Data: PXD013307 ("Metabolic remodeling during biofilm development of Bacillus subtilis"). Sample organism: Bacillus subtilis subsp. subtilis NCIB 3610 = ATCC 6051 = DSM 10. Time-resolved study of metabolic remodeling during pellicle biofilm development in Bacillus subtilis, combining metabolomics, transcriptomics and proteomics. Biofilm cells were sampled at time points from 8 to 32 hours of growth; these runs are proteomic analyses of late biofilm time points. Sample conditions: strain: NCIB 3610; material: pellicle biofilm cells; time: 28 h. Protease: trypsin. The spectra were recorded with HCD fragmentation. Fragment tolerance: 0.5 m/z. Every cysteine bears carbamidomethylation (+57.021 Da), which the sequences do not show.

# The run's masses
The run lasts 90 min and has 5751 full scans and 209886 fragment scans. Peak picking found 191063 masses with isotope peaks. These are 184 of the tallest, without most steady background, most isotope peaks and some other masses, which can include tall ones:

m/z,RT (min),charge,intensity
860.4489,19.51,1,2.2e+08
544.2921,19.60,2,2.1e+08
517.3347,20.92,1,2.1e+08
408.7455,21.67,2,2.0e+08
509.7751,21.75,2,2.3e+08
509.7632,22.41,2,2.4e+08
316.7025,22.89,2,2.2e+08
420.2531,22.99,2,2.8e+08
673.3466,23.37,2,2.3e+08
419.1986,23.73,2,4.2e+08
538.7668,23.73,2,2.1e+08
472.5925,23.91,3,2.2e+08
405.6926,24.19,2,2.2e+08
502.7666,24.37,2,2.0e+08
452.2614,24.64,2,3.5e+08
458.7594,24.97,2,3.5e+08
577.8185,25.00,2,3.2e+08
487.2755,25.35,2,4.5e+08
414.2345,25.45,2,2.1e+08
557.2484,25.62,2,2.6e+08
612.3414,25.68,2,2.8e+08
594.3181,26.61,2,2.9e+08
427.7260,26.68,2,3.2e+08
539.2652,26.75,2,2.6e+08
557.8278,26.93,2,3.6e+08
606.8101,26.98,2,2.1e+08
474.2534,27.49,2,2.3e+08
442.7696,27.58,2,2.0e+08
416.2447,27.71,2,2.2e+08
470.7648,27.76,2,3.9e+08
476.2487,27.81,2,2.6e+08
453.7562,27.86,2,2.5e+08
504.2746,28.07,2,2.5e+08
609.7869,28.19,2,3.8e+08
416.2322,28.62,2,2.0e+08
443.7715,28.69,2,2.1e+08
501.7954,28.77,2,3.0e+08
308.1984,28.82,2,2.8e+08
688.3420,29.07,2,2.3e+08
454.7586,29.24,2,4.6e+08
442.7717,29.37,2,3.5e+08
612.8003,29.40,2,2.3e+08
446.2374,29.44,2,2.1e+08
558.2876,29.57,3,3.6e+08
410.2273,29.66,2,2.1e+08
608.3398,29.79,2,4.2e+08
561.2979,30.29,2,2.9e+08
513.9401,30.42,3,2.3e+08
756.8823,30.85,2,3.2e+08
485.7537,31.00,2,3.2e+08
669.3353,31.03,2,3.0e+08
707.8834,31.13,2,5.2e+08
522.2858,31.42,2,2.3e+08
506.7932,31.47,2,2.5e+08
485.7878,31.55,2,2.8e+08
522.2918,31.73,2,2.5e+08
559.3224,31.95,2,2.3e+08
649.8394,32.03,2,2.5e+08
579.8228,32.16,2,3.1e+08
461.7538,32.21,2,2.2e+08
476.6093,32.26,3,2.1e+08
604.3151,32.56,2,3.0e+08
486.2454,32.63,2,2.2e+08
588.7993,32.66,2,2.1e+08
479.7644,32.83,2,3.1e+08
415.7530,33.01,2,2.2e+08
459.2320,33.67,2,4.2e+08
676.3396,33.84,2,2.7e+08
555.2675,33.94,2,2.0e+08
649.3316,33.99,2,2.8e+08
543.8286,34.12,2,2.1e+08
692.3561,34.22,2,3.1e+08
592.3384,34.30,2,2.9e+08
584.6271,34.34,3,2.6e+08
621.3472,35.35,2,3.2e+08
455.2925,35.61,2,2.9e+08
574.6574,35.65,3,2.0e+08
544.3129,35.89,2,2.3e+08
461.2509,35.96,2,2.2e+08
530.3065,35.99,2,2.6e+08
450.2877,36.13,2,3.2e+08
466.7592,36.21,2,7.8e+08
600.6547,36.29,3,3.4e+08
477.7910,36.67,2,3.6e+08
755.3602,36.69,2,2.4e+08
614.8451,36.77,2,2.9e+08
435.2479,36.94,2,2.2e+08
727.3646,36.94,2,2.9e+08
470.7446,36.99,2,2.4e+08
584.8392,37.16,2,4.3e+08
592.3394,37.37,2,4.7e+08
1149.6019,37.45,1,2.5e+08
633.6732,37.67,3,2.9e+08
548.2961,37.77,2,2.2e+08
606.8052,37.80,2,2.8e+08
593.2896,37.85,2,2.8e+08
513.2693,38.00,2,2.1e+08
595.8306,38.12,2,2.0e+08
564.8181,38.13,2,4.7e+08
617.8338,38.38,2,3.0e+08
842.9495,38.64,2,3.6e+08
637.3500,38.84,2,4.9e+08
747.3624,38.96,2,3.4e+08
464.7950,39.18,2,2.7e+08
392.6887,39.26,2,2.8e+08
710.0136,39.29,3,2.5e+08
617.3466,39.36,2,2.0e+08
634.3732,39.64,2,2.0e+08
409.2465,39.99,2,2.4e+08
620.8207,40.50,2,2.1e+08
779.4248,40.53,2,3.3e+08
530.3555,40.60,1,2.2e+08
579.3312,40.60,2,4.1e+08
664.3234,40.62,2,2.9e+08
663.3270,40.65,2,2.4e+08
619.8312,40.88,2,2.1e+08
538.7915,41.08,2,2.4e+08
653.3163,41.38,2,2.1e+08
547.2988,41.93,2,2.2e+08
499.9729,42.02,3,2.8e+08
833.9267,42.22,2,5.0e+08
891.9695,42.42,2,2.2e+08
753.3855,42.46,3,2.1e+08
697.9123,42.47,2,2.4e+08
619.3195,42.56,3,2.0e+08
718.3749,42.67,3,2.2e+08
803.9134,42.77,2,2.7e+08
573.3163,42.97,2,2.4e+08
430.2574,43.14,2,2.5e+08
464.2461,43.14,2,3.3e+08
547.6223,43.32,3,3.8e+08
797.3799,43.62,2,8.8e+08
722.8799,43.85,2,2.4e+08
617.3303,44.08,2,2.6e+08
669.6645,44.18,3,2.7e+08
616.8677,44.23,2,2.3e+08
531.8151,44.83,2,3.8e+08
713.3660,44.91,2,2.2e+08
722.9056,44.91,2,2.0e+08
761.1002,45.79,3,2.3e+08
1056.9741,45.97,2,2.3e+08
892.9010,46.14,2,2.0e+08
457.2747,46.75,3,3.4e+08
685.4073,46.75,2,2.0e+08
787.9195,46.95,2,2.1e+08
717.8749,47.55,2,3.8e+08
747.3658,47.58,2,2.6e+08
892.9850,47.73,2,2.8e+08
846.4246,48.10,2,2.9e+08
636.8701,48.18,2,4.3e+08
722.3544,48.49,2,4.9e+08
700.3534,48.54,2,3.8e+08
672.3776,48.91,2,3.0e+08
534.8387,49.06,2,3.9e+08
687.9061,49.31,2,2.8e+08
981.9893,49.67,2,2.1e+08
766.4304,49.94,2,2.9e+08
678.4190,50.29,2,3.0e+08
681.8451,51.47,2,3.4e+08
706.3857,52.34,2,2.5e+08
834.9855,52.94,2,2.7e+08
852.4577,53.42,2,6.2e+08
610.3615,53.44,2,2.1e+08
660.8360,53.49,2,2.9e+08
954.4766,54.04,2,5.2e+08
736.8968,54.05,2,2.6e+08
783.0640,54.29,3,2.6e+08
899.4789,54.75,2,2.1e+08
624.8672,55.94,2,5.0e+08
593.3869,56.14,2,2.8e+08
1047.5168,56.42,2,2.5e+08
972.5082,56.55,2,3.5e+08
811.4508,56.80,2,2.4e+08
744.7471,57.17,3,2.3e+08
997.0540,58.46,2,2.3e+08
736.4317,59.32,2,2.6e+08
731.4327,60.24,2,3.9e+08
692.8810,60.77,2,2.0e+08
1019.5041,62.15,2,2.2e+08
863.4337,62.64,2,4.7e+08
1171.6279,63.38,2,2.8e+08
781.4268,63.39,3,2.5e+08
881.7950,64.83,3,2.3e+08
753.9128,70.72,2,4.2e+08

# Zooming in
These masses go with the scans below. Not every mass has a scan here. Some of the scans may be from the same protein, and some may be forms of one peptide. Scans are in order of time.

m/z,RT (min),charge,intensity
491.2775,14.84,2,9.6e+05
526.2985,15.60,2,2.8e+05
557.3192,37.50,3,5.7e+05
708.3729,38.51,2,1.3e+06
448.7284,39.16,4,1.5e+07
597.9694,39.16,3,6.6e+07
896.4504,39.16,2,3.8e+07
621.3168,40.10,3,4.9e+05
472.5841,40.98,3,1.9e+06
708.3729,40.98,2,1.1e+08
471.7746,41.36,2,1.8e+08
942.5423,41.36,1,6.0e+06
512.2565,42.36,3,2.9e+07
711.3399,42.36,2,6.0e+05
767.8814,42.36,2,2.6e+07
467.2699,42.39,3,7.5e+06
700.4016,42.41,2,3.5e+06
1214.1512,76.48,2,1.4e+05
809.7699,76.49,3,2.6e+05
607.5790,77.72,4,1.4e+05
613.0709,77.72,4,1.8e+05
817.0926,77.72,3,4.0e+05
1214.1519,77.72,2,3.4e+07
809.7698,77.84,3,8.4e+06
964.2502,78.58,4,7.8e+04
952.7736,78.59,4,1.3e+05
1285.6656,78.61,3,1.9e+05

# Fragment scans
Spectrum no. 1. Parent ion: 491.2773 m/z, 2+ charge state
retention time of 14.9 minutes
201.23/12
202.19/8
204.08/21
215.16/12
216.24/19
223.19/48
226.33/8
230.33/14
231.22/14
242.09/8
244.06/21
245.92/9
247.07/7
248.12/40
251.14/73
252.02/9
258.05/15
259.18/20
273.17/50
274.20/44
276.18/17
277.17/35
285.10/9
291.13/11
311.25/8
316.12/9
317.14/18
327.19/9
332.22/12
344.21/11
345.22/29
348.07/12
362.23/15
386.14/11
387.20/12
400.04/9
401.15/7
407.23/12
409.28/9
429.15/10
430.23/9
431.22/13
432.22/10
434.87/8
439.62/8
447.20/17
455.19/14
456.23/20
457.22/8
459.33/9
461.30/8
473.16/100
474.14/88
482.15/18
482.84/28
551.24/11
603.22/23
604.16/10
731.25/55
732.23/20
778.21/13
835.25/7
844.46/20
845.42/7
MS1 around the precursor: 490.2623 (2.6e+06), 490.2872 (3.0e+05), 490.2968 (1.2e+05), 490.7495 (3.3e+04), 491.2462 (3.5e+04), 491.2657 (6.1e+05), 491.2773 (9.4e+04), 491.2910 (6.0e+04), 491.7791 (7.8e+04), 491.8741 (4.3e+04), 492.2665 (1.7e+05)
Peaks accounted for:
204.08  y2+
332.22  y3+
431.22  y4+
216.24  y4++
603.22  y6+
731.25  y7+
844.46  y8+
251.14  b2+
551.24  b5+
835.25  b8+
362.23  b3-NH3+
223.19  a2+
482.15  prec-H2O++
604.16  y6+ isotope
732.23  y7+ isotope
845.42  y8+ isotope
Sequence: HLKGDVQGK
Conf.: 99%
From: 3-oxo-glucose-6-phosphate:glutamate aminotransferase (ntdA, O07566)

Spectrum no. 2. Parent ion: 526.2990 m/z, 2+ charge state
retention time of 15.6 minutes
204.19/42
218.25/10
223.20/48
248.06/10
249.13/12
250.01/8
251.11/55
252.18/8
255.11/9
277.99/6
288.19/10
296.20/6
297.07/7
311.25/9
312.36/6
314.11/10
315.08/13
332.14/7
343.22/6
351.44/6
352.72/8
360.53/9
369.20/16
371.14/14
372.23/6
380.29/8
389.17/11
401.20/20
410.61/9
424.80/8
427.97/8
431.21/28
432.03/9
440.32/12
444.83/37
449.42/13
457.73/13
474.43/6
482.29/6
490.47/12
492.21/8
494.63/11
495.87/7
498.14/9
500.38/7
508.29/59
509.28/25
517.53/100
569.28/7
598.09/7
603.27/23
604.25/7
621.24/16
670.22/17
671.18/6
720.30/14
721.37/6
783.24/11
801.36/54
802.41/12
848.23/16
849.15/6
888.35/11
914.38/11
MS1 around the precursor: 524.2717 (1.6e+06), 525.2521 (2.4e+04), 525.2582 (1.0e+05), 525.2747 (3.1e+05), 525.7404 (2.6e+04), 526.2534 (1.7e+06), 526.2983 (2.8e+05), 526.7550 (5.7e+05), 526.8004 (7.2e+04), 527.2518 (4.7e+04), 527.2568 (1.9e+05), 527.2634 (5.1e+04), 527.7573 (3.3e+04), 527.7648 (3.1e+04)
Relative to scan 1, this peptide measures about 70.04 Da heavier. Shared peaks include that scan's b2+, y2+, y3+ and y6+. Shifted by that mass: scan 1's b5+ to 621.24, y7+ to 801.36, y8+ to 914.38.
Peaks accounted for:
204.19  y2+
332.14  y3+
603.27  y6+
801.36  y7+
401.20  y7++
914.38  y8+
457.73  y8++
251.11  b2+
621.24  b5+
720.30  b6+
314.11  y3-H2O+
315.08  y3-NH3+
888.35  b8-NH3+
223.20  a2+
431.21  y4+ or b3-H2O+
517.53  prec-H2O++
721.37  b6+ isotope
802.41  y7+ isotope
Sequence: HLK[Butyryl]GDVQGK
Conf.: 90%
From: 3-oxo-glucose-6-phosphate:glutamate aminotransferase (ntdA, O07566)

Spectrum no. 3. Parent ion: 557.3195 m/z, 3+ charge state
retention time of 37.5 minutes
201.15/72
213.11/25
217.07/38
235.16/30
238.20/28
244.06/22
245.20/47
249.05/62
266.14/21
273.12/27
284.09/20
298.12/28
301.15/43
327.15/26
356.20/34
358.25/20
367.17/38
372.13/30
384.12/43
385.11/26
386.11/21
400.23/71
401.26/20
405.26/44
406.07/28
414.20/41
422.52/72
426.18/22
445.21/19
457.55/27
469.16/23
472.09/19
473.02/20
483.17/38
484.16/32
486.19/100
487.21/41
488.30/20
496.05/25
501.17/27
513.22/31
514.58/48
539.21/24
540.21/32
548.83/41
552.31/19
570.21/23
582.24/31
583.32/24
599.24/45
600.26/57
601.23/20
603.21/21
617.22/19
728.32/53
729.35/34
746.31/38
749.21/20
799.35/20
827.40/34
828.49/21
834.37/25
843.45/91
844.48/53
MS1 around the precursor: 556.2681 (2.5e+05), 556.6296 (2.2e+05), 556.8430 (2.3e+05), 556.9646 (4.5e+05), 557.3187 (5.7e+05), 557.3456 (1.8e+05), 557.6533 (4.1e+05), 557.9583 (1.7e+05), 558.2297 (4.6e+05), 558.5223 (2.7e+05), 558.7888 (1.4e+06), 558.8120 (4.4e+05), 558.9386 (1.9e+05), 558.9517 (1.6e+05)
Peaks accounted for:
486.19  y4+
599.24  y5+
746.31  y6+
843.45  y7+
513.22  b4+
600.26  b5+
728.32  b6+
827.40  b7+
414.20  b7++
469.16  y4-NH3+
372.13  a3+
582.24  b5-H2O+ or y5-NH3+
487.21  y4+ isotope
601.23  b5+ isotope
828.49  b7+ isotope
844.48  y7+ isotope
Sequence: NREISKVPFLPVDR
Conf.: 99%
From: 3-oxo-glucose-6-phosphate:glutamate aminotransferase (ntdA, O07566)

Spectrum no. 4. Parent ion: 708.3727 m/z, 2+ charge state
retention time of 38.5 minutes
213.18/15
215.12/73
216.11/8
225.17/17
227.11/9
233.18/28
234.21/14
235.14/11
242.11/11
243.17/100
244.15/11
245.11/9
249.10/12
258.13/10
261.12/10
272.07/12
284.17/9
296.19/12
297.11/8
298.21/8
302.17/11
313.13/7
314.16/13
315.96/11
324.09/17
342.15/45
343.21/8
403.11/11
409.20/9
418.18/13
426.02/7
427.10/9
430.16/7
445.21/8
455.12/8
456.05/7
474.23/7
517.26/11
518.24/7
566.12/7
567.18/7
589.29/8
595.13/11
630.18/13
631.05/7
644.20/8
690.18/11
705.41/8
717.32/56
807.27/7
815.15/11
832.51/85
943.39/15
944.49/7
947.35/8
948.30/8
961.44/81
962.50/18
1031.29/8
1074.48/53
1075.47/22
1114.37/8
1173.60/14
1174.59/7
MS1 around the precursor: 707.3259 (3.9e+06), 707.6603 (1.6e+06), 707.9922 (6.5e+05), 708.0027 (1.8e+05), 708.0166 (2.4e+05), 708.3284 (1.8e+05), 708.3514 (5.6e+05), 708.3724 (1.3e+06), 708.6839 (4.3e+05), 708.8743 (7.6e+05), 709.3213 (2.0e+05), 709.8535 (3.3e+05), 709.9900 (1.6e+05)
Peaks accounted for:
418.18  y3+
517.26  y4+
717.32  y6+
832.51  y7+
961.44  y8+
1074.48  y9+
1173.60  y10+
243.17  b2+
342.15  b3+
455.12  b4+
943.39  y8-H2O+
225.17  b2-H2O+
324.09  b3-H2O+
215.12  a2+
314.16  a3+
962.50  y8+ isotope
1075.47  y9+ isotope
1174.59  y10+ isotope
Sequence: ELVIEDSIVNER
Conf.: 99%
From: 3-oxo-glucose-6-phosphate:glutamate aminotransferase (ntdA, O07566)

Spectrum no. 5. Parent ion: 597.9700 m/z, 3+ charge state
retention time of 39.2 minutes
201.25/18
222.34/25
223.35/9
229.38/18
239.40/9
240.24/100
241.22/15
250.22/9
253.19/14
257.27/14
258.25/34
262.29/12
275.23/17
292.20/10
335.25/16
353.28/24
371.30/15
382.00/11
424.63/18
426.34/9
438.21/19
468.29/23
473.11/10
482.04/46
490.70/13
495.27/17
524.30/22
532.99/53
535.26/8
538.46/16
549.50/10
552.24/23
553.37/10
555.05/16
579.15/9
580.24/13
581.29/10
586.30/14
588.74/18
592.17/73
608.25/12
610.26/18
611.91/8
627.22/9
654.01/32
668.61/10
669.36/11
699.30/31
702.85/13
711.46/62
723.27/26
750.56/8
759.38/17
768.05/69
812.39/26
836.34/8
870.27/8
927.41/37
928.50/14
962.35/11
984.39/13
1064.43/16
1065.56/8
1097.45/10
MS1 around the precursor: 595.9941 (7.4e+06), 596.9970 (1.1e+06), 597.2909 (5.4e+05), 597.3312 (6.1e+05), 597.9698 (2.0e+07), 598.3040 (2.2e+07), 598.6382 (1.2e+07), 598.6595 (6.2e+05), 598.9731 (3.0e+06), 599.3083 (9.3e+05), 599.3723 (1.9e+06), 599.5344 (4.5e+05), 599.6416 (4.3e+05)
Peaks accounted for:
275.23  y2+
438.21  y3+
552.24  y4+
699.30  y5+
812.39  y6+
927.41  y7+
1064.43  y8+
532.99  y8++
654.01  y10++
711.46  y11++
768.05  y12++
258.25  b2+
371.30  b3+
490.70  b8++
535.26  y4-NH3+
611.91  b10-H2O++
750.56  b12-H2O++
592.17  prec-H2O+++
553.37  y4+ isotope
928.50  y7+ isotope
1065.56  y8+ isotope
Sequence: EKIDIEHDLFNYQK
Conf.: 99%
From: 3-oxo-glucose-6-phosphate:glutamate aminotransferase (ntdA, O07566)

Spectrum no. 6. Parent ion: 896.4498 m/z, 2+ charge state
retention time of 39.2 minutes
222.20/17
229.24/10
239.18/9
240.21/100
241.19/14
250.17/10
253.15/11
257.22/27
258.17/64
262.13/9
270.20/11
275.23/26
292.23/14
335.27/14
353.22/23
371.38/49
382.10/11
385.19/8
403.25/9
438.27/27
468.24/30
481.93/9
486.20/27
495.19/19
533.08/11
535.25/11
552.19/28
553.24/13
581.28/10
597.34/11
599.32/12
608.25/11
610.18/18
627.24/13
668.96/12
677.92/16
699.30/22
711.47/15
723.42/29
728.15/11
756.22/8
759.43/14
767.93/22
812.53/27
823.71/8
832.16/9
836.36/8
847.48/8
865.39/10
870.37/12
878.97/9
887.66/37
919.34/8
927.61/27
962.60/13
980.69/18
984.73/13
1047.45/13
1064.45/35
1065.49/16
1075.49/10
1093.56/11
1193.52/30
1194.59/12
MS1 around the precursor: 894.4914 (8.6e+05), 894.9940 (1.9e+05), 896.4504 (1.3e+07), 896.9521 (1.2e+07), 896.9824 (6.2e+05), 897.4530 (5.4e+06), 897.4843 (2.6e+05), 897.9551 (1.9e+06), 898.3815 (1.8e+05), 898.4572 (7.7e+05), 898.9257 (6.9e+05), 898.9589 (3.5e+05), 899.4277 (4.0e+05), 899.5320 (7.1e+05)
The same neutral mass as scan 5, at another charge and at about the same time. The peaks in common include scan 5's y3+, y4+, y5+, y6+, y7+, y8+, y8++ and y12++.
Peaks accounted for:
275.23  y2+
438.27  y3+
552.19  y4+
699.30  y5+
812.53  y6+
927.61  y7+
1064.45  y8+
533.08  y8++
1193.52  y9+
597.34  y9++
767.93  y12++
832.16  y13++
258.17  b2+
371.38  b3+
486.20  b4+
599.32  b5+
865.39  b7+
980.69  b8+
1093.56  b9+
257.22  y2-H2O+
535.25  y4-NH3+
240.21  b2-H2O+
353.22  b3-H2O+
468.24  b4-H2O+
581.28  b5-H2O+
847.48  b7-H2O+
1075.49  b9-H2O+
711.47  b6-NH3+ or y11++
887.66  prec-H2O++
553.24  y4+ isotope
1065.49  y8+ isotope
1194.59  y9+ isotope
Sequence: EKIDIEHDLFNYQK
Conf.: 99%
From: 3-oxo-glucose-6-phosphate:glutamate aminotransferase (ntdA, O07566)

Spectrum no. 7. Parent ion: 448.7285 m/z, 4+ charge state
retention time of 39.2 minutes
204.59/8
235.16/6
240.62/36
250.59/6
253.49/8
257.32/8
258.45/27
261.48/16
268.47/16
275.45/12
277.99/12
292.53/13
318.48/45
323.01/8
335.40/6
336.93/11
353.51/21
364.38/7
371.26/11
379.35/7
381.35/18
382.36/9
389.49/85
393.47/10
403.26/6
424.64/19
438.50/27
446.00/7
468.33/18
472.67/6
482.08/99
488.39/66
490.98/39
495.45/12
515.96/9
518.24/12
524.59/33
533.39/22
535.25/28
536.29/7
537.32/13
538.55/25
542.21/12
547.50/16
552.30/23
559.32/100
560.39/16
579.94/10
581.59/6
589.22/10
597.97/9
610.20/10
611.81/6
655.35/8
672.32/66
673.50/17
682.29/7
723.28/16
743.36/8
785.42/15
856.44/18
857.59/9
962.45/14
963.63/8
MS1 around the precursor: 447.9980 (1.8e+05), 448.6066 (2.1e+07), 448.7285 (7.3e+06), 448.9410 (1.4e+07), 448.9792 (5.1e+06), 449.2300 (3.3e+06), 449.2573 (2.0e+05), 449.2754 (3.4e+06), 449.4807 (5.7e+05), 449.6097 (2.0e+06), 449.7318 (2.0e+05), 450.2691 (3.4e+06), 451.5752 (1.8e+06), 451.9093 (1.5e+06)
Same neutral mass as scan 6, at another charge and at about the same time. Shared peaks include scan 6's b3+, y2+, y3+ and y4+.
Peaks accounted for:
275.45  y2+
438.50  y3+
552.30  y4+
371.26  b3+
490.98  b8++
547.50  b9++
257.32  y2-H2O+
353.51  b3-H2O+
581.59  b5-H2O+
424.64  b7-H2O++
482.08  b8-H2O++
538.55  b9-H2O++
Sequence: EKIDIEHDLFNYQK
Conf.: 99%
From: 3-oxo-glucose-6-phosphate:glutamate aminotransferase (ntdA, O07566)

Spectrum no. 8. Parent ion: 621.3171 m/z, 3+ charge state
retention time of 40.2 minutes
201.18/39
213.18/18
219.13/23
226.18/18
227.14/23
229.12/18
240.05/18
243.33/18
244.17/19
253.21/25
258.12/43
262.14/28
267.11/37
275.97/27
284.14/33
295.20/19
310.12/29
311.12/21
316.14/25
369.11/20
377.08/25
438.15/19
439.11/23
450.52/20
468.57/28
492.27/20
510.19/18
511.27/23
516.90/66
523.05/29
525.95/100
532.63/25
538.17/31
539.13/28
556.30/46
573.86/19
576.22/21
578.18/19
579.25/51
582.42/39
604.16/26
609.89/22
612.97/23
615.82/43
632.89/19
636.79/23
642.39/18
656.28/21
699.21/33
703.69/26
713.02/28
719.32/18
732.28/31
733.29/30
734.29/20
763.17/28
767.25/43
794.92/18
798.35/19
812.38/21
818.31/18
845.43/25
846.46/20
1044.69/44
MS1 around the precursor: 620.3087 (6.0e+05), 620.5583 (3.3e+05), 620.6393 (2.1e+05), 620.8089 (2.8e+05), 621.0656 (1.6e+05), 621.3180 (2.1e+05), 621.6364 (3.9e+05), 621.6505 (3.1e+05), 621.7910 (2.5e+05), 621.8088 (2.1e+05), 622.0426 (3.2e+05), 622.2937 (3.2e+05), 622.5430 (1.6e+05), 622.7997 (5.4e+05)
Compared with scan 5, this peptide measures about 70.04 Da heavier. Recurring here: that scan's y3+, y5+, y6+ and y8++. Shifted by that mass, divided by the ion's charge: that scan's b8++ to 525.95.
Peaks accounted for:
438.15  y3+
699.21  y5+
812.38  y6+
532.63  y8++
556.30  b4+
798.35  b6+
525.95  b8++
582.42  b9++
713.02  b11++
310.12  b2-H2O+
516.90  b8-H2O++
Sequence: EK[Butyryl]IDIEHDLFNYQK
Conf.: 60%
From: 3-oxo-glucose-6-phosphate:glutamate aminotransferase (ntdA, O07566), if the peptide is right

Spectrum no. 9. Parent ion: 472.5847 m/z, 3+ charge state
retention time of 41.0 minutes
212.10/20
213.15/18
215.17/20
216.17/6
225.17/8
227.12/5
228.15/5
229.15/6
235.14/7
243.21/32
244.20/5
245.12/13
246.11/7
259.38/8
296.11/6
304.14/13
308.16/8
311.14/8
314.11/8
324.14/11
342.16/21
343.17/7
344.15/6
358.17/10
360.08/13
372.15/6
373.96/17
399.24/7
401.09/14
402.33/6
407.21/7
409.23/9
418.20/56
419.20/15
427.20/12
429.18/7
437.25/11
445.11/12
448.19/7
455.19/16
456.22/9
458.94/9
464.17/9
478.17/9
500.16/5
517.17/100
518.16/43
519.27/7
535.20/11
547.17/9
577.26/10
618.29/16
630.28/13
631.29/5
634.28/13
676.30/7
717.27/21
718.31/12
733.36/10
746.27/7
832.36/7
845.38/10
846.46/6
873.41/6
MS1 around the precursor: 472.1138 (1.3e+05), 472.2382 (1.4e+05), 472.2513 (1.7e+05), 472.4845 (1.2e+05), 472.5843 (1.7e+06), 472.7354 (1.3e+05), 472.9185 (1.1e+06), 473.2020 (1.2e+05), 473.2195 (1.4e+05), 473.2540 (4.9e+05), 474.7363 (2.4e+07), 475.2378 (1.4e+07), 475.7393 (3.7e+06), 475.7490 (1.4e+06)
Same neutral mass as scan 4, in a different charge state, but 2 min later. Shared peaks include scan 4's b2+, b3+, b4+, y3+, y4+, y6+ and y7+.
Peaks accounted for:
304.14  y2+
418.20  y3+
517.17  y4+
630.28  y5+
717.27  y6+
832.36  y7+
243.21  b2+
342.16  b3+
455.19  b4+
401.09  y3-NH3+
225.17  b2-H2O+
324.14  b3-H2O+
437.25  b4-H2O+
215.17  a2+
314.11  a3+
427.20  a4+
419.20  y3+ isotope
518.16  y4+ isotope
631.29  y5+ isotope
718.31  y6+ isotope
Sequence: ELVIEDSIVNER
Conf.: 99%
From: 3-oxo-glucose-6-phosphate:glutamate aminotransferase (ntdA, O07566)

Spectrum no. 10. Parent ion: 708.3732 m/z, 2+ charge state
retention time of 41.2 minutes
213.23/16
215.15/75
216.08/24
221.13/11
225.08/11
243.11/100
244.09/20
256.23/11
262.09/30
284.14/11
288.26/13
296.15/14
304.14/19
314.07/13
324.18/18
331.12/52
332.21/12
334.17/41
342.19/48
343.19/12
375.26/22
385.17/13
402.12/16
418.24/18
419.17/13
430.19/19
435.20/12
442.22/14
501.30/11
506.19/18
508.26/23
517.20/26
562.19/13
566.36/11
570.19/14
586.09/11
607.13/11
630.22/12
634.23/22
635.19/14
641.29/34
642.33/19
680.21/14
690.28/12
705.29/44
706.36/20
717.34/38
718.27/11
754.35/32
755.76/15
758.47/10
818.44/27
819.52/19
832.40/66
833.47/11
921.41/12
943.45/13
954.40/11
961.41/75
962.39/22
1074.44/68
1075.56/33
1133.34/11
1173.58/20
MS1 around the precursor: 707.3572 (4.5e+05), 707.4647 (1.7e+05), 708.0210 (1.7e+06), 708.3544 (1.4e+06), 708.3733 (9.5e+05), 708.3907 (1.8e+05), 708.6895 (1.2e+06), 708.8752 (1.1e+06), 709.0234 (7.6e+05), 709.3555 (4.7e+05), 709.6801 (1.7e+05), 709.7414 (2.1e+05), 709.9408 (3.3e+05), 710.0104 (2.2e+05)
Same neutral mass as scan 9, in a different charge state and at about the same time. Recurring here: scan 9's b2+, b3+, y2+, y3+, y4+, y5+, y6+ and y7+.
Peaks accounted for:
304.14  y2+
418.24  y3+
517.20  y4+
630.22  y5+
717.34  y6+
832.40  y7+
961.41  y8+
1074.44  y9+
1173.58  y10+
243.11  b2+
342.19  b3+
943.45  y8-H2O+
225.08  b2-H2O+
324.18  b3-H2O+
566.36  b5-H2O+
215.15  a2+
718.27  y6+ isotope
833.47  y7+ isotope
962.39  y8+ isotope
1075.56  y9+ isotope
Sequence: ELVIEDSIVNER
Conf.: 99%
From: 3-oxo-glucose-6-phosphate:glutamate aminotransferase (ntdA, O07566)

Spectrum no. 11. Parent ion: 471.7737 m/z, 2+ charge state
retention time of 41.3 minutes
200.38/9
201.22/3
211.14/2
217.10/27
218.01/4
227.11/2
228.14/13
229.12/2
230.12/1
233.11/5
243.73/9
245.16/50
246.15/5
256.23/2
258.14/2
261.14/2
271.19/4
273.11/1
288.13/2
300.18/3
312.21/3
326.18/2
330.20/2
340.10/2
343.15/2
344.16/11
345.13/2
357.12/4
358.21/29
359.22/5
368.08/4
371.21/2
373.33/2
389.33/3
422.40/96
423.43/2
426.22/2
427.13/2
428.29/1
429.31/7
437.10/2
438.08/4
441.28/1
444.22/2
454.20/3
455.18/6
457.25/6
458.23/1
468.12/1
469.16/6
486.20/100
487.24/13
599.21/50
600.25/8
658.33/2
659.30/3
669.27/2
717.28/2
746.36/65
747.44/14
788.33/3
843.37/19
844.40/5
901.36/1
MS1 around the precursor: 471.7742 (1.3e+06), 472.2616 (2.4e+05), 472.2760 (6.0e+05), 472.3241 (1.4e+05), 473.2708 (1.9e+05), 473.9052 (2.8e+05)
Relative to scan 3, the neutral mass is about 727.40 Da lighter. The peaks in common include that scan's y4+, y5+, y6+ and y7+.
Peaks accounted for:
486.20  y4+
243.73  y4++
599.21  y5+
300.18  y5++
746.36  y6+
843.37  y7+
422.40  y7++
344.16  b3+
457.25  b4+
469.16  y4-NH3+
326.18  b3-H2O+
429.31  a4+
458.23  b4+ isotope
487.24  y4+ isotope
600.25  y5+ isotope
747.44  y6+ isotope
844.40  y7+ isotope
Sequence: VPFLPVDR
Conf.: 99%
From: 3-oxo-glucose-6-phosphate:glutamate aminotransferase (ntdA, O07566)

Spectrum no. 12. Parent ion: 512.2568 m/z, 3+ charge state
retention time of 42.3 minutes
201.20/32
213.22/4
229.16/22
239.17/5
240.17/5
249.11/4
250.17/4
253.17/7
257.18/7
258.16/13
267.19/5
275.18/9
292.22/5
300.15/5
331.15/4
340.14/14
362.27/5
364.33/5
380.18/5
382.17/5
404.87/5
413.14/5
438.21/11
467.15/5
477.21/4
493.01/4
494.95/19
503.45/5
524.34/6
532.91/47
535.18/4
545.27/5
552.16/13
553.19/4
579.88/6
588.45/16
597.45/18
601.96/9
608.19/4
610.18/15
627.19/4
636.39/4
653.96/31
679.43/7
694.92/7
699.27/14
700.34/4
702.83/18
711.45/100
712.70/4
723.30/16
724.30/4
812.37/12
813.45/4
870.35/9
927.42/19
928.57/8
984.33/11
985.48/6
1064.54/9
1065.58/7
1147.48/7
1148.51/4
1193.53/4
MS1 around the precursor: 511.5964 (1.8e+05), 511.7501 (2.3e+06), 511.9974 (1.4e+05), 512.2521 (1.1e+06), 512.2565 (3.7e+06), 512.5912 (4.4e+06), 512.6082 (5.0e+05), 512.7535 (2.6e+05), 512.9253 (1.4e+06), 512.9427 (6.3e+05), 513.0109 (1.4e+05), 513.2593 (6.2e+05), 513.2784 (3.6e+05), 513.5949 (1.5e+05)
Compared with scan 7, the neutral mass is about 257.14 Da lighter. The peaks in common include scan 7's y2+, y3+ and y4+. Shifted by that mass, divided by the ion's charge: that scan's b8++ to 362.27 (b6++ here).
Peaks accounted for:
275.18  y2+
438.21  y3+
552.16  y4+
699.27  y5+
812.37  y6+
927.42  y7+
1064.54  y8+
532.91  y8++
1193.53  y9+
597.45  y9++
653.96  y10++
711.45  y11++
229.16  b2+
608.19  b5+
723.30  b6+
362.27  b6++
694.92  b11++
257.18  y2-H2O+
258.16  y2-NH3+
535.18  y4-NH3+
588.45  y9-H2O++
201.20  a2+
702.83  y11-NH3++ or y11-H2O++
553.19  y4+ isotope
700.34  y5+ isotope
724.30  b6+ isotope
813.45  y6+ isotope
928.57  y7+ isotope
1065.58  y8+ isotope
Sequence: IDIEHDLFNYQK
Conf.: 99%
From: 3-oxo-glucose-6-phosphate:glutamate aminotransferase (ntdA, O07566)

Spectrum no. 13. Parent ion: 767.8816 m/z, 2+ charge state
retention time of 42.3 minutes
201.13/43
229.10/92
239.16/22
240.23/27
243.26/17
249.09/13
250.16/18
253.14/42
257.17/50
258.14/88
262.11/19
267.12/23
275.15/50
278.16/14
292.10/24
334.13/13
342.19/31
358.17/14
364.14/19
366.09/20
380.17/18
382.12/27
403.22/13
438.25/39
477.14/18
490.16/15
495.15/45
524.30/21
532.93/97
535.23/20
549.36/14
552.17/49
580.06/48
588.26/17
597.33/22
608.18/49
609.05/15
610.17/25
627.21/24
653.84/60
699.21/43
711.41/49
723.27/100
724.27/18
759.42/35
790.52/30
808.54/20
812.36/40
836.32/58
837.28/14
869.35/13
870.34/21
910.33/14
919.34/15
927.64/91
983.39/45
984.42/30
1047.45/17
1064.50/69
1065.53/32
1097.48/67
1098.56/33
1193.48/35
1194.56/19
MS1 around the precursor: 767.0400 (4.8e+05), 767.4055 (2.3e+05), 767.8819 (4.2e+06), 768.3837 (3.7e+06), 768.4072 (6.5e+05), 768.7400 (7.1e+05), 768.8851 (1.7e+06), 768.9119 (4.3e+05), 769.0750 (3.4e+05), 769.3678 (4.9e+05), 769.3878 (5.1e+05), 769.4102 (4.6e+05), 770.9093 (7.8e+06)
The same neutral mass as scan 12, in a different charge state and at about the same time. Shared peaks include scan 12's y5+, y6+, y8+, y8++, y9+, y9++, y10++ and y11++.
Peaks accounted for:
275.15  y2+
438.25  y3+
552.17  y4+
699.21  y5+
812.36  y6+
1064.50  y8+
532.93  y8++
1193.48  y9+
597.33  y9++
653.84  y10++
711.41  y11++
229.10  b2+
342.19  b3+
608.18  b5+
723.27  b6+
836.32  b7+
983.39  b8+
1097.48  b9+
549.36  b9++
257.17  y2-H2O+
535.23  y4-NH3+
910.33  y7-NH3+
1047.45  y8-NH3+
201.13  a2+
609.05  b5+ isotope
724.27  b6+ isotope
837.28  b7+ isotope
984.42  b8+ isotope
1065.53  y8+ isotope
1098.56  b9+ isotope
1194.56  y9+ isotope
Sequence: IDIEHDLFNYQK
Conf.: 99%
From: 3-oxo-glucose-6-phosphate:glutamate aminotransferase (ntdA, O07566)

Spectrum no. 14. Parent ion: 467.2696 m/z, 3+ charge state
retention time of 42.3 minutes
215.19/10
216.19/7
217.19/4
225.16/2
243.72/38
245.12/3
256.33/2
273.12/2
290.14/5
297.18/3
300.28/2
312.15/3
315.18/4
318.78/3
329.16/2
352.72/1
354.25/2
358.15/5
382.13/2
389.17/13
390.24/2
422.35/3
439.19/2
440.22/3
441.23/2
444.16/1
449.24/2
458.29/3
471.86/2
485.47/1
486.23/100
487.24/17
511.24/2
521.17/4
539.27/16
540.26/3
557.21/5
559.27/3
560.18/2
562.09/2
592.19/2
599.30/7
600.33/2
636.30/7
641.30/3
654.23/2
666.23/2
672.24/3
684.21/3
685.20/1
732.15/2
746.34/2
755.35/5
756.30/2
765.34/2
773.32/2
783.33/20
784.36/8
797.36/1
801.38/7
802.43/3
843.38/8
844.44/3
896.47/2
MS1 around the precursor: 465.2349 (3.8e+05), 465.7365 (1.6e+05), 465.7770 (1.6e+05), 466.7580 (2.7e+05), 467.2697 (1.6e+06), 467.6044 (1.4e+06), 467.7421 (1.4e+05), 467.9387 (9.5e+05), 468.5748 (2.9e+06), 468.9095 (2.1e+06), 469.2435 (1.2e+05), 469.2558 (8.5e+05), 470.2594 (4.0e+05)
Relative to scan 3, this peptide measures about 270.15 Da lighter. Recurring here: scan 3's y4+, y5+, y6+ and y7+. Shifted by that mass: that scan's b6+ to 458.29 (b4+ here), b7+ to 557.21 (b5+ here).
Peaks accounted for:
290.14  y2+
389.17  y3+
486.23  y4+
243.72  y4++
599.30  y5+
746.34  y6+
843.38  y7+
422.35  y7++
471.86  y8++
458.29  b4+
557.21  b5+
801.38  b7+
273.12  y2-NH3+
312.15  b3-H2O+
440.22  b4-H2O+
539.27  b5-H2O+
783.33  b7-H2O+
215.19  a2+
390.24  y3+ isotope
487.24  y4+ isotope
600.33  y5+ isotope
784.36  b7-H2O+ isotope
802.43  b7+ isotope
844.44  y7+ isotope
Sequence: EISKVPFLPVDR
Conf.: 99%
From: 3-oxo-glucose-6-phosphate:glutamate aminotransferase (ntdA, O07566)

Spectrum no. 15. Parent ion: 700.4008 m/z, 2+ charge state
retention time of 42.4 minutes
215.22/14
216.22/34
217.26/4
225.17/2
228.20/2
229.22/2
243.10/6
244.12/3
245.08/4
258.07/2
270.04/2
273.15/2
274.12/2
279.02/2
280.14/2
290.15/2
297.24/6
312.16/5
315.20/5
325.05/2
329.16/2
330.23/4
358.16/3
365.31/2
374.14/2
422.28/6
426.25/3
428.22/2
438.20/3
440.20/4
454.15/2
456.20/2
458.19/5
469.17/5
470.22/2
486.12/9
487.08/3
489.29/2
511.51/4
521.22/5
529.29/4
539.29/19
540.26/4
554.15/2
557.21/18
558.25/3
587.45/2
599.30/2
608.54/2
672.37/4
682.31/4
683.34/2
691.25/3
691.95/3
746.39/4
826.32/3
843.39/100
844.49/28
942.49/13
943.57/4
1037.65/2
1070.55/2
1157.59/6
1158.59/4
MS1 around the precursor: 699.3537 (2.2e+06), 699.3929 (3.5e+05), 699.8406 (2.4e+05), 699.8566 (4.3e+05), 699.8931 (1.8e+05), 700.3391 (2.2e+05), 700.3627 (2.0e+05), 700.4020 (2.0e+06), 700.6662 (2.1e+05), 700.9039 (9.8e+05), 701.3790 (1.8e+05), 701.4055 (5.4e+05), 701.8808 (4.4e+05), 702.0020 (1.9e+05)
Same neutral mass as scan 14, in a different charge state and at about the same time. The peaks in common include scan 14's b4+, b5+, y2+, y4+, y5+, y6+, y7+ and y7++.
Peaks accounted for:
290.15  y2+
486.12  y4+
599.30  y5+
746.39  y6+
843.39  y7+
422.28  y7++
942.49  y8+
1070.55  y9+
1157.59  y10+
243.10  b2+
330.23  b3+
458.19  b4+
557.21  b5+
469.17  y4-NH3+
826.32  y7-NH3+
312.16  b3-H2O+
440.20  b4-H2O+
539.29  b5-H2O+
215.22  a2+
529.29  a5+
470.22  y4-NH3+ isotope
487.08  y4+ isotope
558.25  b5+ isotope
844.49  y7+ isotope
943.57  y8+ isotope
1158.59  y10+ isotope
Sequence: EISKVPFLPVDR
Conf.: 99%
From: 3-oxo-glucose-6-phosphate:glutamate aminotransferase (ntdA, O07566)

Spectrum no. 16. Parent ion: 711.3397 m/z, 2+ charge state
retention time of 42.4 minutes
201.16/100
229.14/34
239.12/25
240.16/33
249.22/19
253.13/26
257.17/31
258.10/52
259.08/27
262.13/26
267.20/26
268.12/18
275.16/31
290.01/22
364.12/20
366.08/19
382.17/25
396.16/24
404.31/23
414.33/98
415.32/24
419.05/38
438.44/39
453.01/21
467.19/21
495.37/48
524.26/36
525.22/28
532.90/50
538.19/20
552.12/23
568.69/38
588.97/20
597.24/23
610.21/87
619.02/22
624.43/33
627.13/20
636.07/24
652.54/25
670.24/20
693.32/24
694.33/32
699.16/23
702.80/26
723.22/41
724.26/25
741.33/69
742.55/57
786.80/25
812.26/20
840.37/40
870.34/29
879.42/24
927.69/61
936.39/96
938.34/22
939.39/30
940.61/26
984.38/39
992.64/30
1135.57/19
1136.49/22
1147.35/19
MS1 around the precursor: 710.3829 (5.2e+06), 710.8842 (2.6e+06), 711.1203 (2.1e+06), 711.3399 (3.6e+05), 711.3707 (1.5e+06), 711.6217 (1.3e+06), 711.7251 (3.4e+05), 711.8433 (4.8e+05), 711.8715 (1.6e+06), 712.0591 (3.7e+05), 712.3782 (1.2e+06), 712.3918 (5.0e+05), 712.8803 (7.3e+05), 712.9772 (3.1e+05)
Compared with scan 12, the neutral mass is about 113.08 Da lighter. The two peak together, so the shorter may have broken off the longer in the ion source. Shared peaks include scan 12's y2+, y3+, y4+, y5+, y6+, y7+, y8++ and y9++. Moved by the same mass: that scan's b5+ to 495.37 (b4+ here), b6+ to 610.21 (b5+ here).
Peaks accounted for:
275.16  y2+
438.44  y3+
552.12  y4+
699.16  y5+
812.26  y6+
927.69  y7+
532.90  y8++
597.24  y9++
229.14  b2+
495.37  b4+
610.21  b5+
723.22  b6+
870.34  b7+
984.38  b8+
1147.35  b9+
257.17  y2-H2O+
201.16  a2+
467.19  a4+
724.26  b6+ isotope
Sequence: DIEHDLFNYQK
Conf.: 99%
From: 3-oxo-glucose-6-phosphate:glutamate aminotransferase (ntdA, O07566)

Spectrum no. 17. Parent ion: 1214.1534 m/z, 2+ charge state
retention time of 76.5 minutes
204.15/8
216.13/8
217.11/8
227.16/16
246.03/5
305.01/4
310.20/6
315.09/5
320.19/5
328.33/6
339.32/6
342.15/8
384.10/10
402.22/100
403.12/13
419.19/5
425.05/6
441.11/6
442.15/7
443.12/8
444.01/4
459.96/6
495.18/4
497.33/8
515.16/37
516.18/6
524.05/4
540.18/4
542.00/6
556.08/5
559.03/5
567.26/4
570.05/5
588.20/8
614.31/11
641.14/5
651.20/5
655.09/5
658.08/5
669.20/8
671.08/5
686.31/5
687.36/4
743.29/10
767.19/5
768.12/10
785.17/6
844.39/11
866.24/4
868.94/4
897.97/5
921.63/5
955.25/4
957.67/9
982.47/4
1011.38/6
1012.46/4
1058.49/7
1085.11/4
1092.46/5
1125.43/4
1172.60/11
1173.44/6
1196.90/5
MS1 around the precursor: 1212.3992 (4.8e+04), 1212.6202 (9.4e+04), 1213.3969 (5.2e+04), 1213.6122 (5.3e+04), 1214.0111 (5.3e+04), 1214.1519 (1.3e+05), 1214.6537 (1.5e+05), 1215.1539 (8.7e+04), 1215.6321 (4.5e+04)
Peaks accounted for:
204.15  y2+
305.01  y3+
402.22  y4+
515.16  y5+
614.31  y6+
743.29  y7+
844.39  y8+
957.67  y9+
1058.49  y10+
1172.60  y11+
227.16  b2+
328.33  b3+
442.15  b4+
686.31  b6+
384.10  y4-H2O+
497.33  y5-H2O+
310.20  b3-H2O+
425.05  b4-NH3+
540.18  b5-NH3+
669.20  b6-NH3+
767.19  b7-H2O+
768.12  b7-NH3+
1011.38  b9-H2O+
1125.43  b10-NH3+
403.12  y4+ isotope
516.18  y5+ isotope
1173.44  y11+ isotope
Sequence: LITNDEVEDILNTLTEVLPTGK
Conf.: 99%
From: 3-oxo-glucose-6-phosphate:glutamate aminotransferase (ntdA, O07566)

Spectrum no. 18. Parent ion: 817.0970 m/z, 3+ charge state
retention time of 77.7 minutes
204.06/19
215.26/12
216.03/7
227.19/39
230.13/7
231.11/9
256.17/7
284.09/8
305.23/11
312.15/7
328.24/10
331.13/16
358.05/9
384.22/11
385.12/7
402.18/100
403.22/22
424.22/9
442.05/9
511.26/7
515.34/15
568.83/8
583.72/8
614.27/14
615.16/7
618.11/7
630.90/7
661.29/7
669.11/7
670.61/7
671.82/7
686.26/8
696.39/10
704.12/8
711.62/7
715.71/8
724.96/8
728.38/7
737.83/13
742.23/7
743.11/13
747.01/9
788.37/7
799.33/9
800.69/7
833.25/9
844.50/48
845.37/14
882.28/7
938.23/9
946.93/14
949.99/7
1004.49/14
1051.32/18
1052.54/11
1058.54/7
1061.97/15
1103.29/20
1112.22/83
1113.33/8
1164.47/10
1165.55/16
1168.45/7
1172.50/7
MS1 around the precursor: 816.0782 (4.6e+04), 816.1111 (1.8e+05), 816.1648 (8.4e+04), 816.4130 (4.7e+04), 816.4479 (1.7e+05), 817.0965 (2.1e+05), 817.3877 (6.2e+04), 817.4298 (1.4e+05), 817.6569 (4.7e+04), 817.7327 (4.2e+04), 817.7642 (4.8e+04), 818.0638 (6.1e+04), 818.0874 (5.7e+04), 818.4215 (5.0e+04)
Against scan 17, the neutral mass is about 21.98 Da heavier. The peaks in common include that scan's y2+, y3+, y4+, y5+, y6+, y8+, y10+ and y11+.
Peaks accounted for:
204.06  y2+
305.23  y3+
402.18  y4+
515.34  y5+
614.27  y6+
844.50  y8+
1058.54  y10+
1172.50  y11+
833.25  y15++
882.28  y16++
946.93  y17++
1004.49  y18++
1061.97  y19++
1112.22  y20++
1168.45  y21++
227.19  b2+
328.24  b3+
442.05  b4+
686.26  b6+
1051.32  b9+
1164.47  b10+
696.39  b12++
747.01  b13++
384.22  y4-H2O+
424.22  b4-H2O+
737.83  b13-H2O++
403.22  y4+ isotope
615.16  y6+ isotope
845.37  y8+ isotope
Sequence: LITNDEVEDILNTLTEVLPTGK and a sodium ion in place of a proton (+21.982 Da), position not fixed by the fragments
Conf.: 90%
From: 3-oxo-glucose-6-phosphate:glutamate aminotransferase (ntdA, O07566)

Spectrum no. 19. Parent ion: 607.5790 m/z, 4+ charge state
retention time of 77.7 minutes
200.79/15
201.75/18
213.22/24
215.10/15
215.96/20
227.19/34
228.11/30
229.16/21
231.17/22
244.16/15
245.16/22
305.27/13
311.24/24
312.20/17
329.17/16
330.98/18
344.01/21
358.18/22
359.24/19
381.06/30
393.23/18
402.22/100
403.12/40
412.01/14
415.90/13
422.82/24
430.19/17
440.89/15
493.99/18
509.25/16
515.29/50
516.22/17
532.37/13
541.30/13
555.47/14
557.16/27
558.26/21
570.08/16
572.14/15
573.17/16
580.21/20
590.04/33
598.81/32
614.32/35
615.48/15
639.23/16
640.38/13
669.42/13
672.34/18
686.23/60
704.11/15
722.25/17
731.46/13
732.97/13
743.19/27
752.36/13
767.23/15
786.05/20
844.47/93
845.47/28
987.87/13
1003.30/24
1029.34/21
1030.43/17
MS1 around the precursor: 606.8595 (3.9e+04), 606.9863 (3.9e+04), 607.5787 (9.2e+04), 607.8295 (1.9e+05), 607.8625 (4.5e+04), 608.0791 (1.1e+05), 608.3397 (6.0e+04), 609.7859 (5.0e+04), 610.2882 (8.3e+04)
Same neutral mass as scan 17, in a different charge state. The peaks in common include that scan's b2+, b6+, y3+, y4+, y5+, y6+, y7+ and y8+.
Peaks accounted for:
305.27  y3+
402.22  y4+
201.75  y4++
515.29  y5+
614.32  y6+
743.19  y7+
844.47  y8+
422.82  y8++
227.19  b2+
557.16  b5+
686.23  b6+
1029.34  b9+
516.22  y5+ isotope
615.48  y6+ isotope
845.47  y8+ isotope
Sequence: LITNDEVEDILNTLTEVLPTGK
Conf.: 90%
From: 3-oxo-glucose-6-phosphate:glutamate aminotransferase (ntdA, O07566)

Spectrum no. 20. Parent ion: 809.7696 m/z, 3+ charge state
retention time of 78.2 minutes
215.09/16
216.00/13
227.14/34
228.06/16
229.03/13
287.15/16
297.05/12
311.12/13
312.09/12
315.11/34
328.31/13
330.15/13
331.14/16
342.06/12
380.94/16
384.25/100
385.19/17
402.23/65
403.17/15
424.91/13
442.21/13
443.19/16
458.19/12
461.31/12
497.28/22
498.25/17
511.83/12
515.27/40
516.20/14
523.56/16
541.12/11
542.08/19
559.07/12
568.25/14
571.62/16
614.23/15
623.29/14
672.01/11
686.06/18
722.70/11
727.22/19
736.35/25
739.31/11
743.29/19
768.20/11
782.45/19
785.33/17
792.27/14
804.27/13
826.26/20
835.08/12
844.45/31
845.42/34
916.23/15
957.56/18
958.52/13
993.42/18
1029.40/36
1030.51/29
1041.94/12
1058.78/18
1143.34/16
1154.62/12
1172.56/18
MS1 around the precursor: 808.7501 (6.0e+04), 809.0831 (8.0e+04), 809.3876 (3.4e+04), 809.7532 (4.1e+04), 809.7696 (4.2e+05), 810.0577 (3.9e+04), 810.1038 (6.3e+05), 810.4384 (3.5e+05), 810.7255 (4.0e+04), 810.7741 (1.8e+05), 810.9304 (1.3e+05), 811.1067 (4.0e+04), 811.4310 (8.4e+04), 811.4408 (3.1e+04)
The same neutral mass as scan 19, in a different charge state and at about the same time. Shared peaks include scan 19's b2+, b9+, y4+, y5+, y6+, y7+ and y8+.
Peaks accounted for:
402.23  y4+
515.27  y5+
614.23  y6+
743.29  y7+
844.45  y8+
957.56  y9+
1172.56  y11+
993.42  y18++
227.14  b2+
328.31  b3+
442.21  b4+
785.33  b7+
1029.40  b9+
736.35  b13++
792.27  b14++
287.15  y3-H2O+
497.28  y5-H2O+
403.17  y4+ isotope
516.20  y5+ isotope
958.52  y9+ isotope
1030.51  b9+ isotope
Sequence: LITNDEVEDILNTLTEVLPTGK
Conf.: 99%
From: 3-oxo-glucose-6-phosphate:glutamate aminotransferase (ntdA, O07566)

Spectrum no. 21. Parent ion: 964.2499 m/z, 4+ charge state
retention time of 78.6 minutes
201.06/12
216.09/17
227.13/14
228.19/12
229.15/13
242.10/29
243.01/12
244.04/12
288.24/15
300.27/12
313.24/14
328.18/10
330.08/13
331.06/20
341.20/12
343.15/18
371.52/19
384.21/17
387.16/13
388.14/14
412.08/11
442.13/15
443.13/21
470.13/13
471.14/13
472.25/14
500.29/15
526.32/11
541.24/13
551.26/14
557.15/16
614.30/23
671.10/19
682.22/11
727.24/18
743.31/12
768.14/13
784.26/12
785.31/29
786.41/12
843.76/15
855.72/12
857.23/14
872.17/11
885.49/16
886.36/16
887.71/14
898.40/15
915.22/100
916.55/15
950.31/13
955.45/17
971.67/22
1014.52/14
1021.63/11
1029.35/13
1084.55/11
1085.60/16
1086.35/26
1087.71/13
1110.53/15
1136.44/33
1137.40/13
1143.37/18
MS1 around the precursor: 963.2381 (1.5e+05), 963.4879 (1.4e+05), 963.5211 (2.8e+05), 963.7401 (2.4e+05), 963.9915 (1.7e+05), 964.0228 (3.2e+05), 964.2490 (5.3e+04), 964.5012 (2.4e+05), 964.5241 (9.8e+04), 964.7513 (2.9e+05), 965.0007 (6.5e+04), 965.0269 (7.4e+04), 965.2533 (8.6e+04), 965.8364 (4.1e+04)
Against scan 17, the neutral mass is about 1426.68 Da heavier. Shared peaks include scan 17's b2+, b3+ and b4+.
Peaks accounted for:
551.26  y4+
1110.53  y9+
915.22  y16++
971.67  y17++
1085.60  y19++
1136.44  y20++
227.13  b2+
328.18  b3+
442.13  b4+
557.15  b5+
785.31  b7+
1029.35  b9+
786.41  b7+ isotope
Sequence: LITNDEVEDILNTLTEVLPTGKFTSGPYLEQFEK
Conf.: 90%
From: 3-oxo-glucose-6-phosphate:glutamate aminotransferase (ntdA, O07566)

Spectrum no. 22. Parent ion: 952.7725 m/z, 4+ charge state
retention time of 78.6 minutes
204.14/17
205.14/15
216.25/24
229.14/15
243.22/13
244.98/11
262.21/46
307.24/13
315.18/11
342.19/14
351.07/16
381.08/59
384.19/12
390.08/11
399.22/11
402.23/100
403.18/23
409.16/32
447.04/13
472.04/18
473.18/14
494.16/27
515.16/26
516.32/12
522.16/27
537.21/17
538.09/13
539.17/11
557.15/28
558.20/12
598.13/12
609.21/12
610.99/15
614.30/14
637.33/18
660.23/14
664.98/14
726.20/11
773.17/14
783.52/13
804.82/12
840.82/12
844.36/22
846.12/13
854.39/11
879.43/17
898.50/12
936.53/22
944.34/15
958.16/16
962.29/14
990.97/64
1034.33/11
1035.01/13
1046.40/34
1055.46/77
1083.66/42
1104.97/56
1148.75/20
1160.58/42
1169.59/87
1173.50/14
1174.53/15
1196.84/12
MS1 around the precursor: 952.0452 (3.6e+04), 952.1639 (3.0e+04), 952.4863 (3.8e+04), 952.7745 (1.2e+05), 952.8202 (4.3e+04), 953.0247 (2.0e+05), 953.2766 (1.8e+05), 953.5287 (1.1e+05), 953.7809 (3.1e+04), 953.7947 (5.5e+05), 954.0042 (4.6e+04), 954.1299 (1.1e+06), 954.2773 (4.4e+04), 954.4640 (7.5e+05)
Against scan 17, the neutral mass is about 1380.77 Da heavier. Recurring here: scan 17's y2+, y4+, y5+, y6+ and y8+.
Peaks accounted for:
204.14  y2+
402.23  y4+
515.16  y5+
614.30  y6+
844.36  y8+
1160.58  y31+++
243.22  b2+
557.15  b5+
1034.33  b18++
1083.66  b19++
384.19  y4-H2O+
637.33  b6-NH3+
403.18  y4+ isotope
516.32  y5+ isotope
558.20  b5+ isotope
Sequence: EISKVPFLPVDRLITNDEVEDILNTLTEVLPTGK
Conf.: 90%
From: 3-oxo-glucose-6-phosphate:glutamate aminotransferase (ntdA, O07566)

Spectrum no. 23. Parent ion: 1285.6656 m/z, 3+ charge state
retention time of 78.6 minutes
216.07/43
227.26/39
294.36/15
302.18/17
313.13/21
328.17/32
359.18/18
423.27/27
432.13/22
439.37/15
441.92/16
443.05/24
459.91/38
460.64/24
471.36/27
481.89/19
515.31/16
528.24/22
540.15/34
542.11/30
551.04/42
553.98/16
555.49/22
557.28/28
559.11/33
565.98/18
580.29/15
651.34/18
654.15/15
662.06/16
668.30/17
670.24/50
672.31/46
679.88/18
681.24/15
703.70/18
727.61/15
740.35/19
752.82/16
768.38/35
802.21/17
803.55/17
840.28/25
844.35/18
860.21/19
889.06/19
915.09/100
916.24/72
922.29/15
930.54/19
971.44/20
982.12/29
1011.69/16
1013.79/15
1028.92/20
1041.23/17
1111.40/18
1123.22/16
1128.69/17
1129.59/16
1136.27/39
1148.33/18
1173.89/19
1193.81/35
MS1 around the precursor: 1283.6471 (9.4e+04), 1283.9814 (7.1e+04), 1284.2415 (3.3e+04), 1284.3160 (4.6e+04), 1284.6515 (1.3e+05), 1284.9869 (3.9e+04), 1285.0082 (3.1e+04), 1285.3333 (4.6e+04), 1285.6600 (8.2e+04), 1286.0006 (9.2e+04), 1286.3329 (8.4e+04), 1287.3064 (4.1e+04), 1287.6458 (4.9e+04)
Peaks accounted for:
423.27  y3+
915.09  y16++
971.44  y17++
1136.27  y20++
227.26  b2+
328.17  b3+
557.28  b5+
1013.79  b18++
668.30  b6-H2O+
768.38  b7-NH3+
Sequence: LITNDEVEDILNTLTEVLPTGKFTSGPYLEQFEK isolated at M+1
Conf.: 85%
From: 3-oxo-glucose-6-phosphate:glutamate aminotransferase (ntdA, O07566)

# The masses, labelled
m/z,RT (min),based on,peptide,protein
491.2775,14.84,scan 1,HLKGDVQGK,ntdA
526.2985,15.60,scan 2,HLK[Butyryl]GDVQGK,ntdA
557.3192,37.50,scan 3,NREISKVPFLPVDR,ntdA
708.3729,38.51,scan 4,ELVIEDSIVNER,ntdA
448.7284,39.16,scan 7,EKIDIEHDLFNYQK,ntdA
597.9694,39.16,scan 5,EKIDIEHDLFNYQK,ntdA
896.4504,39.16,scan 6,EKIDIEHDLFNYQK,ntdA
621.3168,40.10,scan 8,EK[Butyryl]IDIEHDLFNYQK (uncertain),"ntdA, if the peptide is right"
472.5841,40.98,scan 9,ELVIEDSIVNER,ntdA
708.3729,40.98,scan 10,ELVIEDSIVNER,ntdA
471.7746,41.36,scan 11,VPFLPVDR,ntdA
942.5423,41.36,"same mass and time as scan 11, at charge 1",VPFLPVDR,ntdA
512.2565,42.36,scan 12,IDIEHDLFNYQK,ntdA
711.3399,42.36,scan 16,DIEHDLFNYQK,ntdA
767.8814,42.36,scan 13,IDIEHDLFNYQK,ntdA
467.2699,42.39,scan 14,EISKVPFLPVDR,ntdA
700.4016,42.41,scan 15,EISKVPFLPVDR,ntdA
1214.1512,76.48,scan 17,LITNDEVEDILNTLTEVLPTGK,ntdA
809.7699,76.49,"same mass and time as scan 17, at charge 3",LITNDEVEDILNTLTEVLPTGK,ntdA
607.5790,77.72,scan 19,LITNDEVEDILNTLTEVLPTGK,ntdA
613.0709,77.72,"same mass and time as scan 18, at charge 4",LITNDEVEDILNTLTEVLPTGK with a sodium ion in place of a proton (+21.982 Da); the site is not settled,ntdA
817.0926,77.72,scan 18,"LITNDEVEDILNTLTEVLPTGK plus a sodium ion in place of a proton (+21.982 Da), site not determined",ntdA
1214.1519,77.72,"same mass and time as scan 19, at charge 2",LITNDEVEDILNTLTEVLPTGK,ntdA
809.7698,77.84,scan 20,LITNDEVEDILNTLTEVLPTGK,ntdA
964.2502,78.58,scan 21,LITNDEVEDILNTLTEVLPTGKFTSGPYLEQFEK,ntdA
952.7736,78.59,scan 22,EISKVPFLPVDRLITNDEVEDILNTLTEVLPTGK,ntdA
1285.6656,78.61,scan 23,LITNDEVEDILNTLTEVLPTGKFTSGPYLEQFEK isolated at M+1,ntdA

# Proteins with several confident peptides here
- Scans 1, 2, 3, 4, 5, 6, 7, 9, 10, 11, 12, 13, 14, 15, 16, 17, 18, 19, 20, 21, 22 and 23: 11 peptides of 3-oxo-glucose-6-phosphate:glutamate aminotransferase (ntdA, O07566). These scans cover residues 20-40 and 47-108 of its 441 residues. Scan 8 may belong here too.